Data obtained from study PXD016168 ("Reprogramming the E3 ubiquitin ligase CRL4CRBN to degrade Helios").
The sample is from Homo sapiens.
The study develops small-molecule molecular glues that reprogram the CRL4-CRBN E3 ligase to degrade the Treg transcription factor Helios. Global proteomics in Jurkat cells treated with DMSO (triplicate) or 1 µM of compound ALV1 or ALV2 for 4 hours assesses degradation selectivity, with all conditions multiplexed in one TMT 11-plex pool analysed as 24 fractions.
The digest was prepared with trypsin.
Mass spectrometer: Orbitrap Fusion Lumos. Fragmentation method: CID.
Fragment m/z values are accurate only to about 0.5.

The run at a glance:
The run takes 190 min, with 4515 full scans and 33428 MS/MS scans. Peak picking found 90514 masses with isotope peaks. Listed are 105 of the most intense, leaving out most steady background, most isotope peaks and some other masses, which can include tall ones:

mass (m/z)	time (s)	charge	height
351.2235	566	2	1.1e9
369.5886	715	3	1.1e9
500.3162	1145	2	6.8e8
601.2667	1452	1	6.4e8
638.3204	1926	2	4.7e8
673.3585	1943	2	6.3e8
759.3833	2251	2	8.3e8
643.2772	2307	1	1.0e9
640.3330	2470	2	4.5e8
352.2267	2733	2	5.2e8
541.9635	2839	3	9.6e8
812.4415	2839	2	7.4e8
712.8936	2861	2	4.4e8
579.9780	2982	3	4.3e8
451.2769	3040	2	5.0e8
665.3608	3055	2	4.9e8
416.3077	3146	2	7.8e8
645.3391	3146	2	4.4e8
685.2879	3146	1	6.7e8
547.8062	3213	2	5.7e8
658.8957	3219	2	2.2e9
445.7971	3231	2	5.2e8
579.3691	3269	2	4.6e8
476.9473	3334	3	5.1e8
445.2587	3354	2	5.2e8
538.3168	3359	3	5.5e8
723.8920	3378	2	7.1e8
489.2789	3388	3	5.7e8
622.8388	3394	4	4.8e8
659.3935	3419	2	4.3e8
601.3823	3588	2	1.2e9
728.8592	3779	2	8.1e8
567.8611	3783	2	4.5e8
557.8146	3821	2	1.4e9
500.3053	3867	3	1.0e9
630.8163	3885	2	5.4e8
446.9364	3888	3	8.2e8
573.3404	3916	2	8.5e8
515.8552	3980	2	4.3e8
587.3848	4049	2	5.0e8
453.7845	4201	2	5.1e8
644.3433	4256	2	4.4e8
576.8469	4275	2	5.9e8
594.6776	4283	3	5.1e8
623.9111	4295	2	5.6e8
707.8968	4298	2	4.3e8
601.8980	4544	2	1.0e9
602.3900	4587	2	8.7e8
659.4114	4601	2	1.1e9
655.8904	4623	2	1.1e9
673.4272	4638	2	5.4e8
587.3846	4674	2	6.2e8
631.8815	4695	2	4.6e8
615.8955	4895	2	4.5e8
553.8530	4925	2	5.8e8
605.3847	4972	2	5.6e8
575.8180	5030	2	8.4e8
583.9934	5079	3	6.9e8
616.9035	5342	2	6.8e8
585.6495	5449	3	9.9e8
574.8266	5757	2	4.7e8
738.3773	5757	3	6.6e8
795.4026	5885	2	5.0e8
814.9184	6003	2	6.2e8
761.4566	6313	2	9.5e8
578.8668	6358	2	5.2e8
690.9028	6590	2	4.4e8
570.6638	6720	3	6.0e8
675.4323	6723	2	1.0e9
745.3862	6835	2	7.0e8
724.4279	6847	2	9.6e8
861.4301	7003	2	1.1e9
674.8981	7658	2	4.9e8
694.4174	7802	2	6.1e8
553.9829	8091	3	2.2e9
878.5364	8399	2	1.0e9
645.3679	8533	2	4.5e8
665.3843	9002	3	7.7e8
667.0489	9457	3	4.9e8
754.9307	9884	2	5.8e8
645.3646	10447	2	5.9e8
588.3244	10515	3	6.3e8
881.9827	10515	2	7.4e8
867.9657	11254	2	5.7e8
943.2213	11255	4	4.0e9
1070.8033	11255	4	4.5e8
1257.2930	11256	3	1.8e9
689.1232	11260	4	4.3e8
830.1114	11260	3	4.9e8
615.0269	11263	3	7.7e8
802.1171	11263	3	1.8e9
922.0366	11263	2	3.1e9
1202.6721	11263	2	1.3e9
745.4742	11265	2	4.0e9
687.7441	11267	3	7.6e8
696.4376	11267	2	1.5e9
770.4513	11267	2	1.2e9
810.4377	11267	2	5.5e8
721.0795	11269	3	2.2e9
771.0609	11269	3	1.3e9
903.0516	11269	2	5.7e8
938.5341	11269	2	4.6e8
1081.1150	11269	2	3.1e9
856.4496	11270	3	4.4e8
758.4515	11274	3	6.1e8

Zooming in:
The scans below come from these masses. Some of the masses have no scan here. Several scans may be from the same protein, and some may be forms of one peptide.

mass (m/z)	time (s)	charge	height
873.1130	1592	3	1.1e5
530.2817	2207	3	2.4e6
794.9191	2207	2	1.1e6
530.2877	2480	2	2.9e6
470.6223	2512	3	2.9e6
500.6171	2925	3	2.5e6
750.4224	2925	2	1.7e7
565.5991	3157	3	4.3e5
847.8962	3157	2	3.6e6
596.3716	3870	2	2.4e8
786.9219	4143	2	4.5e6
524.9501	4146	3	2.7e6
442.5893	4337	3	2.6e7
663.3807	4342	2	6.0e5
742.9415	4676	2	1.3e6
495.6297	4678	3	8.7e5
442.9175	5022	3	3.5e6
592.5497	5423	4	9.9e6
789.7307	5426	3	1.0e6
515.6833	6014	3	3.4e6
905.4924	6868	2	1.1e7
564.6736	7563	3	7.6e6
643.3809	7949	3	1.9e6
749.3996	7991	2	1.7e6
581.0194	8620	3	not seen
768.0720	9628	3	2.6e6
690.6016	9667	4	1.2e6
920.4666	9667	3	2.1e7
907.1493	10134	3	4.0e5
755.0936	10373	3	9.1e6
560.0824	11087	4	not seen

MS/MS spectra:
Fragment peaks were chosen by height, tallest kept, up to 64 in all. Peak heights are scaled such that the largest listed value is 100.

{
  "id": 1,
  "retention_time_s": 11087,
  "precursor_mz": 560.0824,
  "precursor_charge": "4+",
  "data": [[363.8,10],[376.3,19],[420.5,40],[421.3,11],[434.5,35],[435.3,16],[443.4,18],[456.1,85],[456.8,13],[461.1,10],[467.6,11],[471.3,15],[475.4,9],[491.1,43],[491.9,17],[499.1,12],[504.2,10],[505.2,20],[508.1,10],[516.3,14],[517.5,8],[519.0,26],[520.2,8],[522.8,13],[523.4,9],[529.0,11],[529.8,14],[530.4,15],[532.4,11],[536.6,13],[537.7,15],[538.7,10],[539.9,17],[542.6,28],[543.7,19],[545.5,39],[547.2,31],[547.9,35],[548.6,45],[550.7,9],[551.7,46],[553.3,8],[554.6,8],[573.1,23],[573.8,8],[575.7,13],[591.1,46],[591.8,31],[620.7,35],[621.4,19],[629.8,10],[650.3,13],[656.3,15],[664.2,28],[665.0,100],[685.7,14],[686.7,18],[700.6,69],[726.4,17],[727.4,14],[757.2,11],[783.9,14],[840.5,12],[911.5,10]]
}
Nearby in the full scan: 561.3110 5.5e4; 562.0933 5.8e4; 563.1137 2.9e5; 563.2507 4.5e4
Peptide: [TMT6plex]-QGTPLIAFSLLPHEQK[TMT6plex]
Confidence in the match: 99%
Protein: Pre-rRNA-processing protein TSR1 homolog (TSR1, Q2NL82)
Explained peaks:
mz,ion
376.3,y1
504.2,y2
434.5,y5^2+
491.1,y6^2+
591.1,y8^2+
516.3,b3
726.4,b5
573.1,b9^2+

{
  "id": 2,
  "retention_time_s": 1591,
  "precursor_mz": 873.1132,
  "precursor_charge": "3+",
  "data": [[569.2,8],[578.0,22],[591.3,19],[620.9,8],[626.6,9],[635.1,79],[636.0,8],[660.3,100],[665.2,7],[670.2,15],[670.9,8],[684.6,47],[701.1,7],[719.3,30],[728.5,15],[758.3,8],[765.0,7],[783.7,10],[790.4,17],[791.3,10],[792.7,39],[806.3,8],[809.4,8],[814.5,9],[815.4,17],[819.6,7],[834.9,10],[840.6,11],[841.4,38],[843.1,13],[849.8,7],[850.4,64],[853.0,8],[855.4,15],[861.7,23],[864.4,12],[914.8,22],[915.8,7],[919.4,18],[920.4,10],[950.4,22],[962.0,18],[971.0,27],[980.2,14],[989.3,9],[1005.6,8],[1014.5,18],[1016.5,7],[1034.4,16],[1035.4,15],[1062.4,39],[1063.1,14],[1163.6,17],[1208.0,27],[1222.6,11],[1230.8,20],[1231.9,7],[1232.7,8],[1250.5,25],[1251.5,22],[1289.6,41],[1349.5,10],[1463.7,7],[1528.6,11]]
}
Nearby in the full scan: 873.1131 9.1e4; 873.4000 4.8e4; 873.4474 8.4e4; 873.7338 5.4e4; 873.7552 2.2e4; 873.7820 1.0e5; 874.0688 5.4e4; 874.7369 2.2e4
Peptide: [TMT6plex]-K[TMT6plex]LNGPGENVSEDEAQSSNQR
Confidence in the match: 99%
Protein: La-related protein 1B (LARP1B, Q659C4)
Explained peaks:
mz,ion
591.3,y5
719.3,y6
790.4,y7
919.4,y8
1034.4,y9
1163.6,y10
1250.5,y11
1349.5,y12
1463.7,y13
814.5,b3
578.0,b7^2+
635.1,b8^2+
684.6,b9^2+
792.7,b11^2+
850.4,b12^2+
914.8,b13^2+
1014.5,b15^2+
1222.6,b19^2+
783.7,b11-18^2+
950.4,y18-18^2+ or b14^2+
791.3,y7 M+1
920.4,y8 M+1
1251.5,y11 M+1

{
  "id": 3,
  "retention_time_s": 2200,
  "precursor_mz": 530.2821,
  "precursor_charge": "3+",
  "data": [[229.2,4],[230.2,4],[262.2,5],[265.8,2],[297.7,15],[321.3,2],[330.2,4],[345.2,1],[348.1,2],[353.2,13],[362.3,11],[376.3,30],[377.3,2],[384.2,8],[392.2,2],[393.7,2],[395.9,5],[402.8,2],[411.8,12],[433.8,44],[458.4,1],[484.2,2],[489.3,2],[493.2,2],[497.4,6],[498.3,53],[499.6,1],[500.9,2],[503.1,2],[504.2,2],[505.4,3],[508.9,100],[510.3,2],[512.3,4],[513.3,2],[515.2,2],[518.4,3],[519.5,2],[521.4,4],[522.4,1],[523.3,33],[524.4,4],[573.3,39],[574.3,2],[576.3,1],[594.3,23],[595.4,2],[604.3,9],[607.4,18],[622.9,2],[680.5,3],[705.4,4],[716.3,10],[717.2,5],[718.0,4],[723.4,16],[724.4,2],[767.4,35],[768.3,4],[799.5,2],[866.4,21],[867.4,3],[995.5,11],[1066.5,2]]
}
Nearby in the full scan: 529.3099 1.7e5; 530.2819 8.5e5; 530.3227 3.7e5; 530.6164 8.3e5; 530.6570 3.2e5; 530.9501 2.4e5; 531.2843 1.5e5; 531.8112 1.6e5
Peptide: [TMT6plex]-SSEAYVEAM[Oxidation]K[TMT6plex]
Confidence in the match: 99%
Protein: GAS2-like protein 1 (GAS2L1, Q99501)
Explained peaks:
mz,ion
376.3,y1
523.3,y2
262.2,y2^2+
594.3,y3
297.7,y3^2+
723.4,y4
362.3,y4^2+
411.8,y5^2+
604.3,b4
767.4,b5
384.2,b5^2+
866.4,b6
433.8,b6^2+
995.5,b7
498.3,b7^2+
1066.5,b8
607.4,b9^2+
705.4,y4-18
484.2,y6-18^2+
489.3,b7-18^2+
377.3,y1 M+1
524.4,y2 M+1
595.4,y3 M+1
724.4,y4 M+1
768.3,b5 M+1
867.4,b6 M+1

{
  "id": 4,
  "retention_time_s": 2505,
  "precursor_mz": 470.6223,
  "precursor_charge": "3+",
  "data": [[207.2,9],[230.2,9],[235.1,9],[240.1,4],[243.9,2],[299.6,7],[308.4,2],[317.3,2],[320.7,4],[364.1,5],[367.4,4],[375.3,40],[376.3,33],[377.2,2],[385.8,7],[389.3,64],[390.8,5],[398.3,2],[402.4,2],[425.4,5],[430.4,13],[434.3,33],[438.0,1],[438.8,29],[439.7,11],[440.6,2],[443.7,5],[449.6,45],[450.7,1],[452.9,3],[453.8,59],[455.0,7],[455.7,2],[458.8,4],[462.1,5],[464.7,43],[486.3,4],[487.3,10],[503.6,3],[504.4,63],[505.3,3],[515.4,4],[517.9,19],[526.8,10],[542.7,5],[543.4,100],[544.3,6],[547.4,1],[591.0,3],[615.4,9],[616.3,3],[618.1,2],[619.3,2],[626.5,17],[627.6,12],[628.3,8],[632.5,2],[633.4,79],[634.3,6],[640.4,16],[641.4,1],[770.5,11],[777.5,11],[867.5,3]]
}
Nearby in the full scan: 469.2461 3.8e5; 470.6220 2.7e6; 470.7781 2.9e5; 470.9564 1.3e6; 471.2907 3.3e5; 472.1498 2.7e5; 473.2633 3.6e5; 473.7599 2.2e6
Against scan 1, this peptide measures about 827.46 Da lighter. Recurring here: scan 1's y1, y2 and y5^2+.
Peptide: [TMT6plex]-SLLPHEQK[TMT6plex]
Confidence in the match: 99%
Protein: Pre-rRNA-processing protein TSR1 homolog (TSR1, Q2NL82)
Explained peaks:
mz,ion
376.3,y1
504.4,y2
633.4,y3
770.5,y4
385.8,y4^2+
867.5,y5
434.3,y5^2+
430.4,b2
543.4,b3
640.4,b4
320.7,b4^2+
777.5,b5
389.3,b5^2+
453.8,b6^2+
517.9,b7^2+
486.3,y2-18
487.3,y2-17
615.4,y3-18
515.4,a3
464.7,parent-18^3+
377.2,y1 M+1
505.3,y2 M+1
544.3,b3 M+1
634.3,y3 M+1
641.4,b4 M+1

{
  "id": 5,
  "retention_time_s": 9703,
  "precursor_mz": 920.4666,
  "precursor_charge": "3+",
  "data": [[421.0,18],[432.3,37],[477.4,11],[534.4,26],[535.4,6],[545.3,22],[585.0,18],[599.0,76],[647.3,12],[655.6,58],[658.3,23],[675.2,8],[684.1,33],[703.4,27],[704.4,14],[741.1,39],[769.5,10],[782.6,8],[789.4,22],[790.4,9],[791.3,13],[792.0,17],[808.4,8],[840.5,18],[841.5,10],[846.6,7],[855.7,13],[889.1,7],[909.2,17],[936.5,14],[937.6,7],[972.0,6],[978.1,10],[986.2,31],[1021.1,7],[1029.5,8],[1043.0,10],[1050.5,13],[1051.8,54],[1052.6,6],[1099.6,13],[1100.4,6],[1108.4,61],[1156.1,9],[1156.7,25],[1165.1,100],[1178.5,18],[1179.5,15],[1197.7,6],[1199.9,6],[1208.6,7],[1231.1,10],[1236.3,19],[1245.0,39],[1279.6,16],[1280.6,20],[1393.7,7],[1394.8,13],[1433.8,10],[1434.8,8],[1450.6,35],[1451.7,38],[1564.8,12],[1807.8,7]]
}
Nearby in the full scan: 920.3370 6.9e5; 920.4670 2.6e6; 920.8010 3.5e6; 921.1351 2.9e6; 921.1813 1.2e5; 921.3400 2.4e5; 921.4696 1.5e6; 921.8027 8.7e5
Peptide: [TMT6plex]-DTGTVHLNELGNTQNFMLLC[Carbamidomethyl]PR
Confidence in the match: 99%
Protein: Pre-rRNA-processing protein TSR1 homolog (TSR1, Q2NL82)
Explained peaks:
mz,ion
432.3,y3
545.3,y4
658.3,y5
789.4,y6
936.5,y7
1050.5,y8
1178.5,y9
1279.6,y10
1393.7,y11
1450.6,y12
1029.5,y17^2+
1208.6,y21^2+
703.4,b5
840.5,b6
421.0,b6^2+
477.4,b7^2+
534.4,b8^2+
599.0,b9^2+
655.6,b10^2+
684.1,b11^2+
741.1,b12^2+
791.3,b13^2+
855.7,b14^2+
986.2,b16^2+
1051.8,b17^2+
1108.4,b18^2+
1165.1,b19^2+
1245.0,b20^2+
1564.8,b13-17
846.6,b14-18^2+
1043.0,b17-17^2+ or b17-18^2+
1156.1,b19-17^2+ or b19-18^2+
704.4,b5 M+1
790.4,y6 M+1
841.5,b6 M+1
937.6,y7 M+1
1179.5,y9 M+1
1451.7,y12 M+1

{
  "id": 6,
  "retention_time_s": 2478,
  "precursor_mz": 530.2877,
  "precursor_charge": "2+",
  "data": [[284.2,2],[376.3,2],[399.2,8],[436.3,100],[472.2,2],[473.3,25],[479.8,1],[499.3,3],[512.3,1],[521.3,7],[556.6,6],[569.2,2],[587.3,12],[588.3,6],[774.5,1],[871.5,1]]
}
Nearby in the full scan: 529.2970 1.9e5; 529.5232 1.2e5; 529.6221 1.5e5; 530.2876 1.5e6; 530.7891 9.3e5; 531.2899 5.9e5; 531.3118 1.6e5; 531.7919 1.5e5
Peptide: TSPWDPK[TMT6plex]
Confidence in the match: 99%
Protein: Pre-rRNA-processing protein TSR1 homolog (TSR1, Q2NL82)
Explained peaks:
mz,ion
376.3,y1
473.3,y2
588.3,y3
774.5,y4
436.3,y5^2+
472.2,b4
587.3,b5
569.2,b5-18
521.3,parent-18^2+

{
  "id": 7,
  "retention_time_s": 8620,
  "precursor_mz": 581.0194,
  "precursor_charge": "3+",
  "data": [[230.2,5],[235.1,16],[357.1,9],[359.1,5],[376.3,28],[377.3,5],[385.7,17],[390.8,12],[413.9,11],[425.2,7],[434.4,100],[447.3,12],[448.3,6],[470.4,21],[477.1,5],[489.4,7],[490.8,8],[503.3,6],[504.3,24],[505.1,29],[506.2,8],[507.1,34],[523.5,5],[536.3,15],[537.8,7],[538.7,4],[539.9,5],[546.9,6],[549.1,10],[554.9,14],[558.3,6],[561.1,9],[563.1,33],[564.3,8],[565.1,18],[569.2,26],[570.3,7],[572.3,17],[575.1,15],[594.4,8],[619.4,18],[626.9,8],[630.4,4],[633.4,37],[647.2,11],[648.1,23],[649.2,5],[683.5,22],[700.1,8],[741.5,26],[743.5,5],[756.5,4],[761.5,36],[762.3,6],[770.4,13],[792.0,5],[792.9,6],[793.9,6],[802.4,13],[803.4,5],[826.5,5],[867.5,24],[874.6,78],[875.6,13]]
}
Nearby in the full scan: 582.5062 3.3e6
Relative to scan 4, this peptide measures about 331.19 Da heavier. Recurring here: that scan's y1, y2, y3, y4, y4^2+, y5 and y5^2+. Shifted by that mass, divided by the ion's charge: scan 4's b2 to 761.5 (b5 here), b3 to 874.6 (b6 here), b5^2+ to 554.9 (b8^2+ here), b6^2+ to 619.4 (b9^2+ here), b7^2+ to 683.5 (b10^2+ here).
Peptide: [TMT6plex]-IAFSLLPHEQK[TMT6plex]
Confidence in the match: 99%
Protein: Pre-rRNA-processing protein TSR1 homolog (TSR1, Q2NL82)
Explained peaks:
mz,ion
376.3,y1
504.3,y2
633.4,y3
770.4,y4
385.7,y4^2+
867.5,y5
434.4,y5^2+
490.8,y6^2+
700.1,y10^2+
761.5,b5
874.6,b6
554.9,b8^2+
619.4,b9^2+
683.5,b10^2+
630.4,b4-18
743.5,b5-18
575.1,parent-18^3+
377.3,y1 M+1
762.3,b5 M+1
875.6,b6 M+1

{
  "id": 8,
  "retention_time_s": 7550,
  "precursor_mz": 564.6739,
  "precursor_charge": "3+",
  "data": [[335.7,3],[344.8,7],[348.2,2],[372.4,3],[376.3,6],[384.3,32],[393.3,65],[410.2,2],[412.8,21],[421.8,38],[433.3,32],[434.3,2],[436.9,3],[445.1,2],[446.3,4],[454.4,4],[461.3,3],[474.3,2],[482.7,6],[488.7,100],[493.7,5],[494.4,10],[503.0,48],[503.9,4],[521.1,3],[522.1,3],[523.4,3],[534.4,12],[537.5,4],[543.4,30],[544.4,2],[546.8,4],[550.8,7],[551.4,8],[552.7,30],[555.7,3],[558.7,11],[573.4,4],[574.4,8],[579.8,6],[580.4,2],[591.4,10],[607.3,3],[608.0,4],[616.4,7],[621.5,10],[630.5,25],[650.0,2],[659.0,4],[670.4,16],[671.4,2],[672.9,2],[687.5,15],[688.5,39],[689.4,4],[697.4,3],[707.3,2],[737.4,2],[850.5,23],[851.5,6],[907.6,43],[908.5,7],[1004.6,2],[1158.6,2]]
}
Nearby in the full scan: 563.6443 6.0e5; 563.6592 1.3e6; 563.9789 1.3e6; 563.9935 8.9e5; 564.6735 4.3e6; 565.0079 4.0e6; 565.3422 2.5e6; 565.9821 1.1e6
Peptide: LPHLLLYGPPGTGK[TMT6plex]
Confidence in the match: 99%
Protein: Replication factor C subunit 5 (RFC5, P40937)
Explained peaks:
mz,ion
376.3,y1
433.3,y2
534.4,y3
591.4,y4
688.5,y5
393.3,y6^2+
421.8,y7^2+
616.4,y10^2+
672.9,y11^2+
348.2,b3
461.3,b4
574.4,b5
687.5,b6
850.5,b7
907.6,b8
454.4,b8^2+
1004.6,b9
503.0,b9^2+
1158.6,b11
579.8,b11^2+
630.5,b12^2+
659.0,b13^2+
573.4,y4-18
670.4,y5-18
412.8,y7-18^2+
621.5,b12-18^2+
558.7,parent-18^3+
434.3,y2 M+1
671.4,y5-18 M+1
689.4,y5 M+1
851.5,b7 M+1
908.5,b8 M+1

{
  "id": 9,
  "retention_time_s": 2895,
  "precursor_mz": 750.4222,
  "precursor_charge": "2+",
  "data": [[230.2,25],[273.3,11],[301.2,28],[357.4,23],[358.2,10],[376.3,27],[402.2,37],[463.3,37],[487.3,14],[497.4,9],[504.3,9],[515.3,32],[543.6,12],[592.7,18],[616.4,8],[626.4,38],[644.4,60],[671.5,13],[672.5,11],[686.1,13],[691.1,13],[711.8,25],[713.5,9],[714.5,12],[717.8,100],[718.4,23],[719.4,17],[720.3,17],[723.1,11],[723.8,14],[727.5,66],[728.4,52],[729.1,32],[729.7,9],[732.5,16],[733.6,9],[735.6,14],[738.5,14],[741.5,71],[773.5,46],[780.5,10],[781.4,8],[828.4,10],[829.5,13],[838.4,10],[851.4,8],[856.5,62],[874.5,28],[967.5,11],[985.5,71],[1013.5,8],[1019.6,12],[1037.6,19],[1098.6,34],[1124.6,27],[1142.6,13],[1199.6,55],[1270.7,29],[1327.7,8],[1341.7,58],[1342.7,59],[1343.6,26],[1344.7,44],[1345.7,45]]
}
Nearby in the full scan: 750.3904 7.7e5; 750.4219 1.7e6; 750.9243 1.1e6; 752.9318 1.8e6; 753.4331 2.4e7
Peptide: [TMT6plex]-ATIEETYSK[TMT6plex]
Confidence in the match: 99%
Protein: F-BAR domain only protein 1 (FCHO1, O14526)
Explained peaks:
mz,ion
376.3,y1
463.3,y2
626.4,y3
727.5,y4
856.5,y5
985.5,y6
1098.6,y7
1199.6,y8
301.2,b1
402.2,b2
515.3,b3
644.4,b4
773.5,b5
874.5,b6
1037.6,b7
1124.6,b8
838.4,y5-18
967.5,y6-18
497.4,b3-18
1019.6,b7-18
273.3,a1
487.3,a3
616.4,a4
741.5,parent-18^2+

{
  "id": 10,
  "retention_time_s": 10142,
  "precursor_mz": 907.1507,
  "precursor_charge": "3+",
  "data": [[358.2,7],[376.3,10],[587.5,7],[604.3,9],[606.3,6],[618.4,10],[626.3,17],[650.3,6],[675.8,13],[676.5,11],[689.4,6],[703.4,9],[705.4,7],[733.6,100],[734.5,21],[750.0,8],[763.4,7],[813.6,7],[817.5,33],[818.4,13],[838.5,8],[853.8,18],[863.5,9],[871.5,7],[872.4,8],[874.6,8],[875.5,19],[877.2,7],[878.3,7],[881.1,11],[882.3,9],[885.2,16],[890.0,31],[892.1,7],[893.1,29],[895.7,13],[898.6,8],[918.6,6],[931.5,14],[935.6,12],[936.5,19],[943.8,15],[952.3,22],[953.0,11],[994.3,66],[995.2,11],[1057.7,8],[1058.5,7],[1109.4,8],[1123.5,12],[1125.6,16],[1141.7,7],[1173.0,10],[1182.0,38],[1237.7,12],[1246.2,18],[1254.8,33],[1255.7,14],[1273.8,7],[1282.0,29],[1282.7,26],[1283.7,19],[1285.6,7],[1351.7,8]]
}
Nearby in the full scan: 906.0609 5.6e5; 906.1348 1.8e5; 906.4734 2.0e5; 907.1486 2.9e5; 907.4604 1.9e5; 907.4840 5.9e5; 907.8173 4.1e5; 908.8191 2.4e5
Peptide: [TMT6plex]-QLFDSDC[Carbamidomethyl]VRDPLLNPNMVK[TMT6plex]
Confidence in the match: 99%
Protein: Coiled-coil domain-containing protein 66 (CCDC66, A2RUB6)
Explained peaks:
mz,ion
376.3,y1
606.3,y3
817.5,y5
931.5,y6
1254.8,y9
763.4,y11^2+
893.1,y13^2+
994.3,y15^2+
1125.6,y17^2+
1182.0,y18^2+
358.2,b1
618.4,b3
935.6,b6
675.8,b9^2+
838.5,b12^2+
952.3,b14^2+
1057.7,b16^2+
1123.5,b17^2+
703.4,y4-17
705.4,a4
733.6,b10^2+ or b4
818.4,y5 M+1
1255.7,y9 M+1

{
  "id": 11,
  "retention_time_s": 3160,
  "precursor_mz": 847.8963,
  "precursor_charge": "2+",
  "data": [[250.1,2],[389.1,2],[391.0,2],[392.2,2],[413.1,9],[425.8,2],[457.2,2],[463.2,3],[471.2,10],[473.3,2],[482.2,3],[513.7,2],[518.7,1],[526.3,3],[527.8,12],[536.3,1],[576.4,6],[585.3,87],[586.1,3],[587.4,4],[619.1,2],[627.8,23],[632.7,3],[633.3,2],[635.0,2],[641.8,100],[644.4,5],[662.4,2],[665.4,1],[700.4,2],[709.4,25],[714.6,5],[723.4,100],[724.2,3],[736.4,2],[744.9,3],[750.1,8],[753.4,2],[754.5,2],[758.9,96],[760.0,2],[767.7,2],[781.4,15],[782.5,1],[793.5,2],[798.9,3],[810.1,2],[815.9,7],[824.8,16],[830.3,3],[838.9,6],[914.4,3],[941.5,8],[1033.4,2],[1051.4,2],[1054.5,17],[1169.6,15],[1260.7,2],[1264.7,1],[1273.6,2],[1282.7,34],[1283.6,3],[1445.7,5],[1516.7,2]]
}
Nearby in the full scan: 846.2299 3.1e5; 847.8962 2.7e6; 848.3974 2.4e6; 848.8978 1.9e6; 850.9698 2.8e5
Peptide: [TMT6plex]-TAANGHC[Carbamidomethyl]IDIYAC[Carbamidomethyl]
Confidence in the match: 99%
Protein: Protein transport protein Sec23B (SEC23B, Q15437)
Explained peaks:
mz,ion
250.1,y2
413.1,y3
526.3,y4
754.5,y6
914.4,y7
1051.4,y8
473.3,b3
587.4,b4
644.4,b5
781.4,b6
941.5,b7
471.2,b7^2+
1054.5,b8
527.8,b8^2+
1169.6,b9
585.3,b9^2+
1282.7,b10
641.8,b10^2+
1445.7,b11
723.4,b11^2+
1516.7,b12
758.9,b12^2+
1033.4,y8-18
1264.7,b10-18
838.9,parent-18^2+
782.5,b6 M+1
1283.6,b10 M+1

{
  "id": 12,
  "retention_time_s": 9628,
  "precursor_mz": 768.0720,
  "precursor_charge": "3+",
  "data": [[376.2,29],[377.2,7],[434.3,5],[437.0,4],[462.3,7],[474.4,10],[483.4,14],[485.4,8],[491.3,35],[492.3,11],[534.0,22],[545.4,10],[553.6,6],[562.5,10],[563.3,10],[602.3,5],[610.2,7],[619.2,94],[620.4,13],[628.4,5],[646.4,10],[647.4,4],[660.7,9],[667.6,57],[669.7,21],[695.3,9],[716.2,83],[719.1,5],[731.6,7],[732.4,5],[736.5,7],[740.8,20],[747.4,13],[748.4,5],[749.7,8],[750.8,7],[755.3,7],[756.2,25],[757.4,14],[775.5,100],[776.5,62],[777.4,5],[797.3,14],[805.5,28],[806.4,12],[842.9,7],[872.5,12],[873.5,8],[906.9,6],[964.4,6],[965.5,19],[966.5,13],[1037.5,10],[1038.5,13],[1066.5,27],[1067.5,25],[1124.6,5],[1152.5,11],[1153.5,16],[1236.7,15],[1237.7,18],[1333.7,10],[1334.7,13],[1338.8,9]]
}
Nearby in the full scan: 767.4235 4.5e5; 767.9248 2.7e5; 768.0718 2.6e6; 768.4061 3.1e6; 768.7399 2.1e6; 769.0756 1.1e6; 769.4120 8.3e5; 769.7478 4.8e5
Peptide: no reliable match

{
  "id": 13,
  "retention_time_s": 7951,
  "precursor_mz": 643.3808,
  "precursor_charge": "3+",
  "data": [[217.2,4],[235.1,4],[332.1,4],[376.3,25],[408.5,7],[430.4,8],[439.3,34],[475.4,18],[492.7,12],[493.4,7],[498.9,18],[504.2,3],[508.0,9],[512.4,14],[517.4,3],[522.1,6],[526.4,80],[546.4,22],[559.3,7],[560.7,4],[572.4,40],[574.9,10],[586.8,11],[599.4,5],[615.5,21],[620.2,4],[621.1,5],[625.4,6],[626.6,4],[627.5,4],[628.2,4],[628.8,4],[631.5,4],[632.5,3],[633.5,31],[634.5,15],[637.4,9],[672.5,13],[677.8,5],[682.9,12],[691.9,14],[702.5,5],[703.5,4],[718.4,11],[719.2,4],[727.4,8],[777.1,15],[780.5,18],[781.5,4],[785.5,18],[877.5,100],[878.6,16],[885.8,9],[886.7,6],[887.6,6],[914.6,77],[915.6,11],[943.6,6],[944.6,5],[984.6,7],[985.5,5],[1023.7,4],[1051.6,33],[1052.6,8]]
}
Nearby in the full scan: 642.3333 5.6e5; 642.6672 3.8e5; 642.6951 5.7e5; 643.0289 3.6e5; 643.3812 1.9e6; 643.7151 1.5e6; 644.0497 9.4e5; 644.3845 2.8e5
Peptide: [TMT6plex]-ETVLLEHPFSAVK[TMT6plex]
Confidence in the match: 99%
Protein: Coiled-coil domain-containing protein 66 (CCDC66, A2RUB6)
Explained peaks:
mz,ion
376.3,y1
475.4,y2
546.4,y3
633.5,y4
780.5,y5
877.5,y6
439.3,y6^2+
508.0,y7^2+
572.4,y8^2+
628.8,y9^2+
559.3,b3
672.5,b4
914.6,b6
1051.6,b7
526.4,b7^2+
574.9,b8^2+
691.9,b10^2+
727.4,b11^2+
777.1,b12^2+
615.5,y4-18
430.4,y6-18^2+
498.9,y7-18^2+
682.9,b10-18^2+
718.4,b11-18^2+
785.5,b5 or y12^2+
637.4,parent-18^3+
634.5,y4 M+1
781.5,y5 M+1
878.6,y6 M+1
915.6,b6 M+1
1052.6,b7 M+1

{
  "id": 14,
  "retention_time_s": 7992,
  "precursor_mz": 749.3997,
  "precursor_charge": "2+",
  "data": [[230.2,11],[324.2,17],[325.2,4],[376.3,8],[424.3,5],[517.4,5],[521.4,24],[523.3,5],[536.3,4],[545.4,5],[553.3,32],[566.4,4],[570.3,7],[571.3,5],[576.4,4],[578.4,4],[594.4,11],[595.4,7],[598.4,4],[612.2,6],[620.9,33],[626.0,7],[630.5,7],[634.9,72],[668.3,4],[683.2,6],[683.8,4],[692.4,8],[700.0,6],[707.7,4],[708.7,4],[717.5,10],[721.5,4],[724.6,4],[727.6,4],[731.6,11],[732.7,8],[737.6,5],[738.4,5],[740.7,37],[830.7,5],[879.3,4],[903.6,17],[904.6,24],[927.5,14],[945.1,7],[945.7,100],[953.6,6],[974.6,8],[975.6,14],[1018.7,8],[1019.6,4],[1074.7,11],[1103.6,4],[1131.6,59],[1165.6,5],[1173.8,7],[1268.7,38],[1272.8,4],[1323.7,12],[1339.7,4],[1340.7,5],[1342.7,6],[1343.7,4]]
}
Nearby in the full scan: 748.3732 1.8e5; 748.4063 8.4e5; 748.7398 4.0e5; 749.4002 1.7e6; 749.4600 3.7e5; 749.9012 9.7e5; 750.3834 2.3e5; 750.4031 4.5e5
Peptide: [TMT6plex]-STVLSLDWHPN
Confidence in the match: 99%
Protein: Actin-related protein 2/3 complex subunit 1B (ARPC1B, O15143) (or a close relative)
Explained peaks:
mz,ion
230.2,y2
553.3,y4
668.3,y5
517.4,b3
630.5,b4
717.5,b5
830.7,b6
945.7,b7
1131.6,b8
1268.7,b9
634.9,b9^2+
536.3,y4-17
927.5,b7-18
740.7,parent-18^2+

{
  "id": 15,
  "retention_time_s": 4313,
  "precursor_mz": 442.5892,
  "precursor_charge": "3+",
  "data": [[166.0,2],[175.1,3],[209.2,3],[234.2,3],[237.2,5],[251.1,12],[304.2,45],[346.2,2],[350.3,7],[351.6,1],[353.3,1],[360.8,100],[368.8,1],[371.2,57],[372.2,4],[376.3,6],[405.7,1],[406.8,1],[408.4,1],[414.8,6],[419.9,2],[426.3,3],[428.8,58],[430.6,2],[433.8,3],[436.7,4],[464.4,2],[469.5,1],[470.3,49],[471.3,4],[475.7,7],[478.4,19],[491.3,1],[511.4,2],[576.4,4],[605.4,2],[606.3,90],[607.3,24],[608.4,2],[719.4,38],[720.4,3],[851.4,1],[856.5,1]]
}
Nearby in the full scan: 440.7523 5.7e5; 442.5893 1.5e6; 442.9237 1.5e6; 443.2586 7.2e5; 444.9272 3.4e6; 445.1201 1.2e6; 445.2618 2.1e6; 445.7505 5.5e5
Peptide: [TMT6plex]-FNDIHVPVR
Confidence in the match: 99%
Protein: Sister chromatid cohesion protein PDS5 homolog A (PDS5A, Q29RF7)
Explained peaks:
mz,ion
175.1,y1
371.2,y3
470.3,y4
304.2,y5^2+
360.8,y6^2+
491.3,b2
606.3,b3
719.4,b4
428.8,b5^2+
478.4,b6^2+
576.4,b8^2+
436.7,parent-18^3+
372.2,y3 M+1
471.3,y4 M+1

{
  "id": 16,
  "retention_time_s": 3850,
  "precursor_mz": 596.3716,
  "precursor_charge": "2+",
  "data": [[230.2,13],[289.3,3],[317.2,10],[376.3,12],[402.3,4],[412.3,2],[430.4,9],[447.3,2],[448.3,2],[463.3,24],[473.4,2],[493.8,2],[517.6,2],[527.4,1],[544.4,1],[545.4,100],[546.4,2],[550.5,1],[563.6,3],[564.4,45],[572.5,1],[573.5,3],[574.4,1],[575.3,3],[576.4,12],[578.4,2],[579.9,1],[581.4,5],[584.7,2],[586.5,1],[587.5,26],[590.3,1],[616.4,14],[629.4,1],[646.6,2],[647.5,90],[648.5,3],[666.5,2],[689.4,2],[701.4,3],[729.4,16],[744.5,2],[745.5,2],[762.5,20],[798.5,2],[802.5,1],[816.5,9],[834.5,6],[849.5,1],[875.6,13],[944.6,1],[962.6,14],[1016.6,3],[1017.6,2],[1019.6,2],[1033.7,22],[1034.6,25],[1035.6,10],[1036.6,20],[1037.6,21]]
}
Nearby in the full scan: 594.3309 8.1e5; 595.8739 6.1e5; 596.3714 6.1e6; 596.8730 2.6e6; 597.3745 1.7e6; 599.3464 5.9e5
Peptide: [TMT6plex]-SLDALSK[TMT6plex]
Confidence in the match: 99%
Protein: T-complex protein 1 subunit zeta (CCT6A, P40227)
Explained peaks:
mz,ion
376.3,y1
463.3,y2
576.4,y3
647.5,y4
762.5,y5
875.6,y6
317.2,b1
430.4,b2
545.4,b3
616.4,b4
729.4,b5
816.5,b6
744.5,y5-18
798.5,b6-18
289.3,a1
402.3,a2
701.4,a5
587.5,parent-18^2+
546.4,b3 M+1
648.5,y4 M+1

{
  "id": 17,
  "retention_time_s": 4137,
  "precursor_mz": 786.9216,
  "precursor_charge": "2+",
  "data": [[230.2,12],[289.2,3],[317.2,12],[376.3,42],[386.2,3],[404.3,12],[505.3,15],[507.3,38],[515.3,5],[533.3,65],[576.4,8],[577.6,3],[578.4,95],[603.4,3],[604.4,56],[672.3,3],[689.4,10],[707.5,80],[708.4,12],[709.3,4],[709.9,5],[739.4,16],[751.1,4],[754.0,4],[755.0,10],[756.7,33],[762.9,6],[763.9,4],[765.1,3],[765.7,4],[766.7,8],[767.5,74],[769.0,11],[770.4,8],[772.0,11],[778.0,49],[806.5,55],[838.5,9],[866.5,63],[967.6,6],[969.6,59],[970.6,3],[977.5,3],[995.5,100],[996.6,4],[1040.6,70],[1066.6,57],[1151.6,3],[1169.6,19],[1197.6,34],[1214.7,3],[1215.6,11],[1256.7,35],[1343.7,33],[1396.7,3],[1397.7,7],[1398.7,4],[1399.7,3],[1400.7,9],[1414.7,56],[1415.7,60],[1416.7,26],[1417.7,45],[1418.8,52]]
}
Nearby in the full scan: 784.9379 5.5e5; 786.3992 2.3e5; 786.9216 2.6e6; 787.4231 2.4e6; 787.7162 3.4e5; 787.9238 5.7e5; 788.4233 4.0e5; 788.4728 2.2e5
Compared with scan 3, this peptide measures about 16.00 Da lighter. The peaks in common include that scan's b4, b5, b6, b7 and b8. Moved by the same mass: scan 3's y2 to 507.3, y3 to 578.4, y4 to 707.5.
Peptide: [TMT6plex]-SSEAYVEAMK[TMT6plex]
Confidence in the match: 99%
Protein: GAS2-like protein 1 (GAS2L1, Q99501)
Explained peaks:
mz,ion
507.3,y2
578.4,y3
707.5,y4
806.5,y5
969.6,y6
1040.6,y7
1169.6,y8
1256.7,y9
317.2,b1
404.3,b2
533.3,b3
604.4,b4
767.5,b5
866.5,b6
995.5,b7
1066.6,b8
1197.6,b9
689.4,y4-18
1151.6,y8-18
386.2,b2-18
515.3,b3-18
977.5,b7-18
289.2,a1
505.3,a3
576.4,a4
739.4,a5
838.5,a6
967.6,a7
376.3,y1 or a2
778.0,parent-18^2+
708.4,y4 M+1
970.6,y6 M+1
996.6,b7 M+1

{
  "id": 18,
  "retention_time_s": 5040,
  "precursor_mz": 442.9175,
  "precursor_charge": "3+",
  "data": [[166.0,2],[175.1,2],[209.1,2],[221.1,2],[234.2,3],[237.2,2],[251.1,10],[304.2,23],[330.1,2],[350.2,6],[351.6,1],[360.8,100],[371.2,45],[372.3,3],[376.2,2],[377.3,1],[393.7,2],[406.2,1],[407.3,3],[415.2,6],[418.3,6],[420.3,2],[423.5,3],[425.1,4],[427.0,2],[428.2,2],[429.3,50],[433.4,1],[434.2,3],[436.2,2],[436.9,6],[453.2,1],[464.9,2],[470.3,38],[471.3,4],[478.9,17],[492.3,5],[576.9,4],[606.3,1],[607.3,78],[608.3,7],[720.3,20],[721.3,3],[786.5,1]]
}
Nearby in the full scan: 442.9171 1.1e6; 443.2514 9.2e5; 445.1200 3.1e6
Compared with scan 15, the neutral mass is about 0.98 Da heavier. Shared peaks include scan 15's b6^2+, b8^2+, y3, y4 and y5^2+.
Peptide: [TMT6plex]-FN[Deamidated]DIHVPVR
Confidence in the match: 95%
Protein: Sister chromatid cohesion protein PDS5 homolog A (PDS5A, Q29RF7)
Explained peaks:
mz,ion
371.2,y3
470.3,y4
304.2,y5^2+
418.3,y7^2+
492.3,b2
429.3,b5^2+
478.9,b6^2+
576.9,b8^2+
420.3,b5-18^2+
360.8,b4^2+ or y6^2+
607.3,y5 or b3
720.3,b4 or y6
436.9,parent-18^3+
372.3,y3 M+1
471.3,y4 M+1

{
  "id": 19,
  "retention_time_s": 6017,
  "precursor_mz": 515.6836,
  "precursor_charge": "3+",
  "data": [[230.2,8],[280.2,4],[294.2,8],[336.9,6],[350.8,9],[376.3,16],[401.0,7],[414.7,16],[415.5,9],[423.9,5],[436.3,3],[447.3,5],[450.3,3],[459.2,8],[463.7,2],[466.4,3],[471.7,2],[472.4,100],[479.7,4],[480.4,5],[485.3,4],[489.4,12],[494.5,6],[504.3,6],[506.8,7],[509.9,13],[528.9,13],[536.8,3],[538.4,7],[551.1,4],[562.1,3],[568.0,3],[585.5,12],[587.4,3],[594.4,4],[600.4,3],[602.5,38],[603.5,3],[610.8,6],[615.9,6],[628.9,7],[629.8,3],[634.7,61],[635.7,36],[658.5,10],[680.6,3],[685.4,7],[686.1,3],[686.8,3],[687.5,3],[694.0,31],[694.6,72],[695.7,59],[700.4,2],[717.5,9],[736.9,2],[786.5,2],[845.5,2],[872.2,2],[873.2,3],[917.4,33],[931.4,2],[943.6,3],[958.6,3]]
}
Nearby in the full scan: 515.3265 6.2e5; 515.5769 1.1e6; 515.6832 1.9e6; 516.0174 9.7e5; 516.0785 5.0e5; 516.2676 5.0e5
Peptide: [TMT6plex]-K[TMT6plex]LQDLIK[TMT6plex]
Confidence in the match: 85%
Close rivals: [TMT6plex]-K[TMT6plex]IQDLLK[TMT6plex] (prob. 15%)
Protein: F-BAR domain only protein 1 (FCHO1, O14526) (or a close relative)
Explained peaks (best match):
mz,ion
376.3,y1
489.4,y2
602.5,y3
717.5,y4
845.5,y5
958.6,y6
587.4,b1
943.6,b4
472.4,b4^2+
528.9,b5^2+
350.8,b2^2+ or y4-17^2+
585.5,b6^2+ or y3-17
509.9,parent-18^3+
603.5,y3 M+1

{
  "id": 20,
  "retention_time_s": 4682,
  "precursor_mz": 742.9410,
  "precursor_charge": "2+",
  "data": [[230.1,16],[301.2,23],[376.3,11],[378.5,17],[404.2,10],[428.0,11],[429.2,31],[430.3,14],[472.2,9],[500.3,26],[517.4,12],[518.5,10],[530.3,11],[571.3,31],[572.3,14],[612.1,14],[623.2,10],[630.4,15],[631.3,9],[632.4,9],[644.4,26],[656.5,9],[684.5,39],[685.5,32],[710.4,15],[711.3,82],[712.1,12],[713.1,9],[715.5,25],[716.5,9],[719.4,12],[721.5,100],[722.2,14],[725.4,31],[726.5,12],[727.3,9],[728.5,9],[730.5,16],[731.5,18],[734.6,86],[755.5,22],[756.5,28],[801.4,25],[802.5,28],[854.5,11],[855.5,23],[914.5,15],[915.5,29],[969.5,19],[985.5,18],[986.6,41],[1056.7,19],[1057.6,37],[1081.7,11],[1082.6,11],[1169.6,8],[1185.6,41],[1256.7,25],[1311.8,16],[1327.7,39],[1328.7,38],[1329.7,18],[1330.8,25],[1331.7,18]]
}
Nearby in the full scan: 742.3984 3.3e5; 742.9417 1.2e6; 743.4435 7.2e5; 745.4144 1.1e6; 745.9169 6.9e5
Peptide: [TMT6plex]-AQAALAVNISAAR
Confidence in the match: 99%
Protein: T-complex protein 1 subunit zeta (CCT6A, P40227)
Explained peaks:
mz,ion
404.2,y4
517.4,y5
631.3,y6
730.5,y7
801.4,y8
914.5,y9
985.5,y10
1056.7,y11
301.2,b1
429.2,b2
500.3,b3
571.3,b4
684.5,b5
755.5,b6
854.5,b7
1081.7,b9
472.2,a3
572.3,b4 M+1

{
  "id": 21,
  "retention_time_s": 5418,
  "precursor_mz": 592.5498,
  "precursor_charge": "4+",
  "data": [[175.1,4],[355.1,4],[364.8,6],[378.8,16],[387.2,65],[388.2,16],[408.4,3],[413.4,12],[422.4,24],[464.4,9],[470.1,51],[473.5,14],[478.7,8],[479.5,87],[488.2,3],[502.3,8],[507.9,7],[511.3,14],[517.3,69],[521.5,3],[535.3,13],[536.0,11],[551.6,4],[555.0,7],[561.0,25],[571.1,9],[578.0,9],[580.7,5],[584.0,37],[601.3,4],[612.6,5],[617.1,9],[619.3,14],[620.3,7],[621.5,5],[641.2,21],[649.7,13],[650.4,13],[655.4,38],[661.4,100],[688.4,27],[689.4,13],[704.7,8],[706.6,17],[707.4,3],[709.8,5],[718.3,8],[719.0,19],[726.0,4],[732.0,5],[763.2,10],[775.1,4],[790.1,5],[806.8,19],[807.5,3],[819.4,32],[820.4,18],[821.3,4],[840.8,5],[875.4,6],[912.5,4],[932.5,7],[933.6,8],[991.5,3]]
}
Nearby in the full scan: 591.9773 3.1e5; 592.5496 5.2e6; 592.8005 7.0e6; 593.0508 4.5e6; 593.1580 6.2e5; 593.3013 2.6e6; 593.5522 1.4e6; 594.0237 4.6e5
Peptide: [TMT6plex]-SNGMHSLIATGHLMSVDPDR
Confidence in the match: 99%
Protein: Pre-rRNA-processing protein TSR1 homolog (TSR1, Q2NL82)
Explained peaks:
mz,ion
175.1,y1
387.2,y3
502.3,y4
688.4,y6
819.4,y7
932.5,y8
706.6,y13^2+
763.2,y14^2+
806.8,y15^2+
584.0,y16^3+
488.2,b3
619.3,b4
378.8,b5^2+
422.4,b6^2+
478.7,b7^2+
571.1,b9^2+
718.3,b12^2+
479.5,b12^3+
775.1,b13^2+
517.3,b13^3+
561.0,b14^3+
933.6,b16^2+
661.4,b17^3+
535.3,b8^2+ or y9^2+
649.7,y12^2+ or b11^2+
388.2,y3 M+1
620.3,b4 M+1
689.4,y6 M+1
820.4,y7 M+1

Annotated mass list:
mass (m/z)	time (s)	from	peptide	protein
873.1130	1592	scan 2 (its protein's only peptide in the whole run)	[TMT6plex]-K[TMT6plex]LNGPGENVSEDEAQSSNQR	LARP1B (rests on one peptide)
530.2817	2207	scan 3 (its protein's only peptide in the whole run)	[TMT6plex]-SSEAYVEAM[Oxidation]K[TMT6plex]	GAS2L1 (rests on one peptide)
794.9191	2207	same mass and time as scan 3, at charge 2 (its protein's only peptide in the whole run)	[TMT6plex]-SSEAYVEAM[Oxidation]K[TMT6plex]	GAS2L1 (rests on one peptide)
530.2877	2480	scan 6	TSPWDPK[TMT6plex]	TSR1
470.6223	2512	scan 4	[TMT6plex]-SLLPHEQK[TMT6plex]	TSR1
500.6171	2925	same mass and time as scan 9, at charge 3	[TMT6plex]-ATIEETYSK[TMT6plex]	FCHO1
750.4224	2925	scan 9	[TMT6plex]-ATIEETYSK[TMT6plex]	FCHO1
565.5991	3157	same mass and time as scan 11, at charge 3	[TMT6plex]-TAANGHC[Carbamidomethyl]IDIYAC[Carbamidomethyl]	SEC23B
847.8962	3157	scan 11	[TMT6plex]-TAANGHC[Carbamidomethyl]IDIYAC[Carbamidomethyl]	SEC23B
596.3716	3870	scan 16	[TMT6plex]-SLDALSK[TMT6plex]	CCT6A
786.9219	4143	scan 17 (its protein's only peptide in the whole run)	[TMT6plex]-SSEAYVEAMK[TMT6plex]	GAS2L1 (rests on one peptide)
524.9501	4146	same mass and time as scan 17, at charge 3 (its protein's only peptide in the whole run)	[TMT6plex]-SSEAYVEAMK[TMT6plex]	GAS2L1 (rests on one peptide)
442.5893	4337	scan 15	[TMT6plex]-FNDIHVPVR	PDS5A
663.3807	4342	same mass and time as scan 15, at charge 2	[TMT6plex]-FNDIHVPVR	PDS5A
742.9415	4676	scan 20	[TMT6plex]-AQAALAVNISAAR	CCT6A
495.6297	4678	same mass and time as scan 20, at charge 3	[TMT6plex]-AQAALAVNISAAR	CCT6A
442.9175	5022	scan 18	[TMT6plex]-FN[Deamidated]DIHVPVR	PDS5A
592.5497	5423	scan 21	[TMT6plex]-SNGMHSLIATGHLMSVDPDR	TSR1
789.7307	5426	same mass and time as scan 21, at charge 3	[TMT6plex]-SNGMHSLIATGHLMSVDPDR	TSR1
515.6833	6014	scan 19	[TMT6plex]-K[TMT6plex]LQDLIK[TMT6plex]	FCHO1 (or a close relative)
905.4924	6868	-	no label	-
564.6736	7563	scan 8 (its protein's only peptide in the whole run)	LPHLLLYGPPGTGK[TMT6plex]	RFC5 (rests on one peptide)
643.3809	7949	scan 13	[TMT6plex]-ETVLLEHPFSAVK[TMT6plex]	CCDC66
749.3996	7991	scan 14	[TMT6plex]-STVLSLDWHPN	ARPC1B (or a close relative)
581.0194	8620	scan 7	[TMT6plex]-IAFSLLPHEQK[TMT6plex]	TSR1
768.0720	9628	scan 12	no label	-
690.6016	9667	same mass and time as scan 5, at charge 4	[TMT6plex]-DTGTVHLNELGNTQNFMLLC[Carbamidomethyl]PR	TSR1
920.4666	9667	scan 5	[TMT6plex]-DTGTVHLNELGNTQNFMLLC[Carbamidomethyl]PR	TSR1
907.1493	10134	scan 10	[TMT6plex]-QLFDSDC[Carbamidomethyl]VRDPLLNPNMVK[TMT6plex]	CCDC66
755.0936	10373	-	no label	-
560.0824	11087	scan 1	[TMT6plex]-QGTPLIAFSLLPHEQK[TMT6plex]	TSR1

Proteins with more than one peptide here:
- Scans 1, 4, 5, 6, 7 and 21: 6 peptides of Pre-rRNA-processing protein TSR1 homolog (TSR1, Q2NL82). These scans cover residues 107-128, 511-517, 575-590 and 672-691 of its 804 residues.
- Scans 9 and 19: 2 peptides of F-BAR domain only protein 1 (FCHO1, O14526). These scans cover residues 41-49 and 91-97 of its 889 residues. 1 of the peptides could also come from a close relative.
- Scans 10 and 13: 2 peptides of Coiled-coil domain-containing protein 66 (CCDC66, A2RUB6). These scans cover residues 313-325 and 885-903 of its 948 residues.
- Scans 16 and 20: 2 peptides of T-complex protein 1 subunit zeta (CCT6A, P40227). These scans cover residues 16-28 and 301-307 of its 531 residues.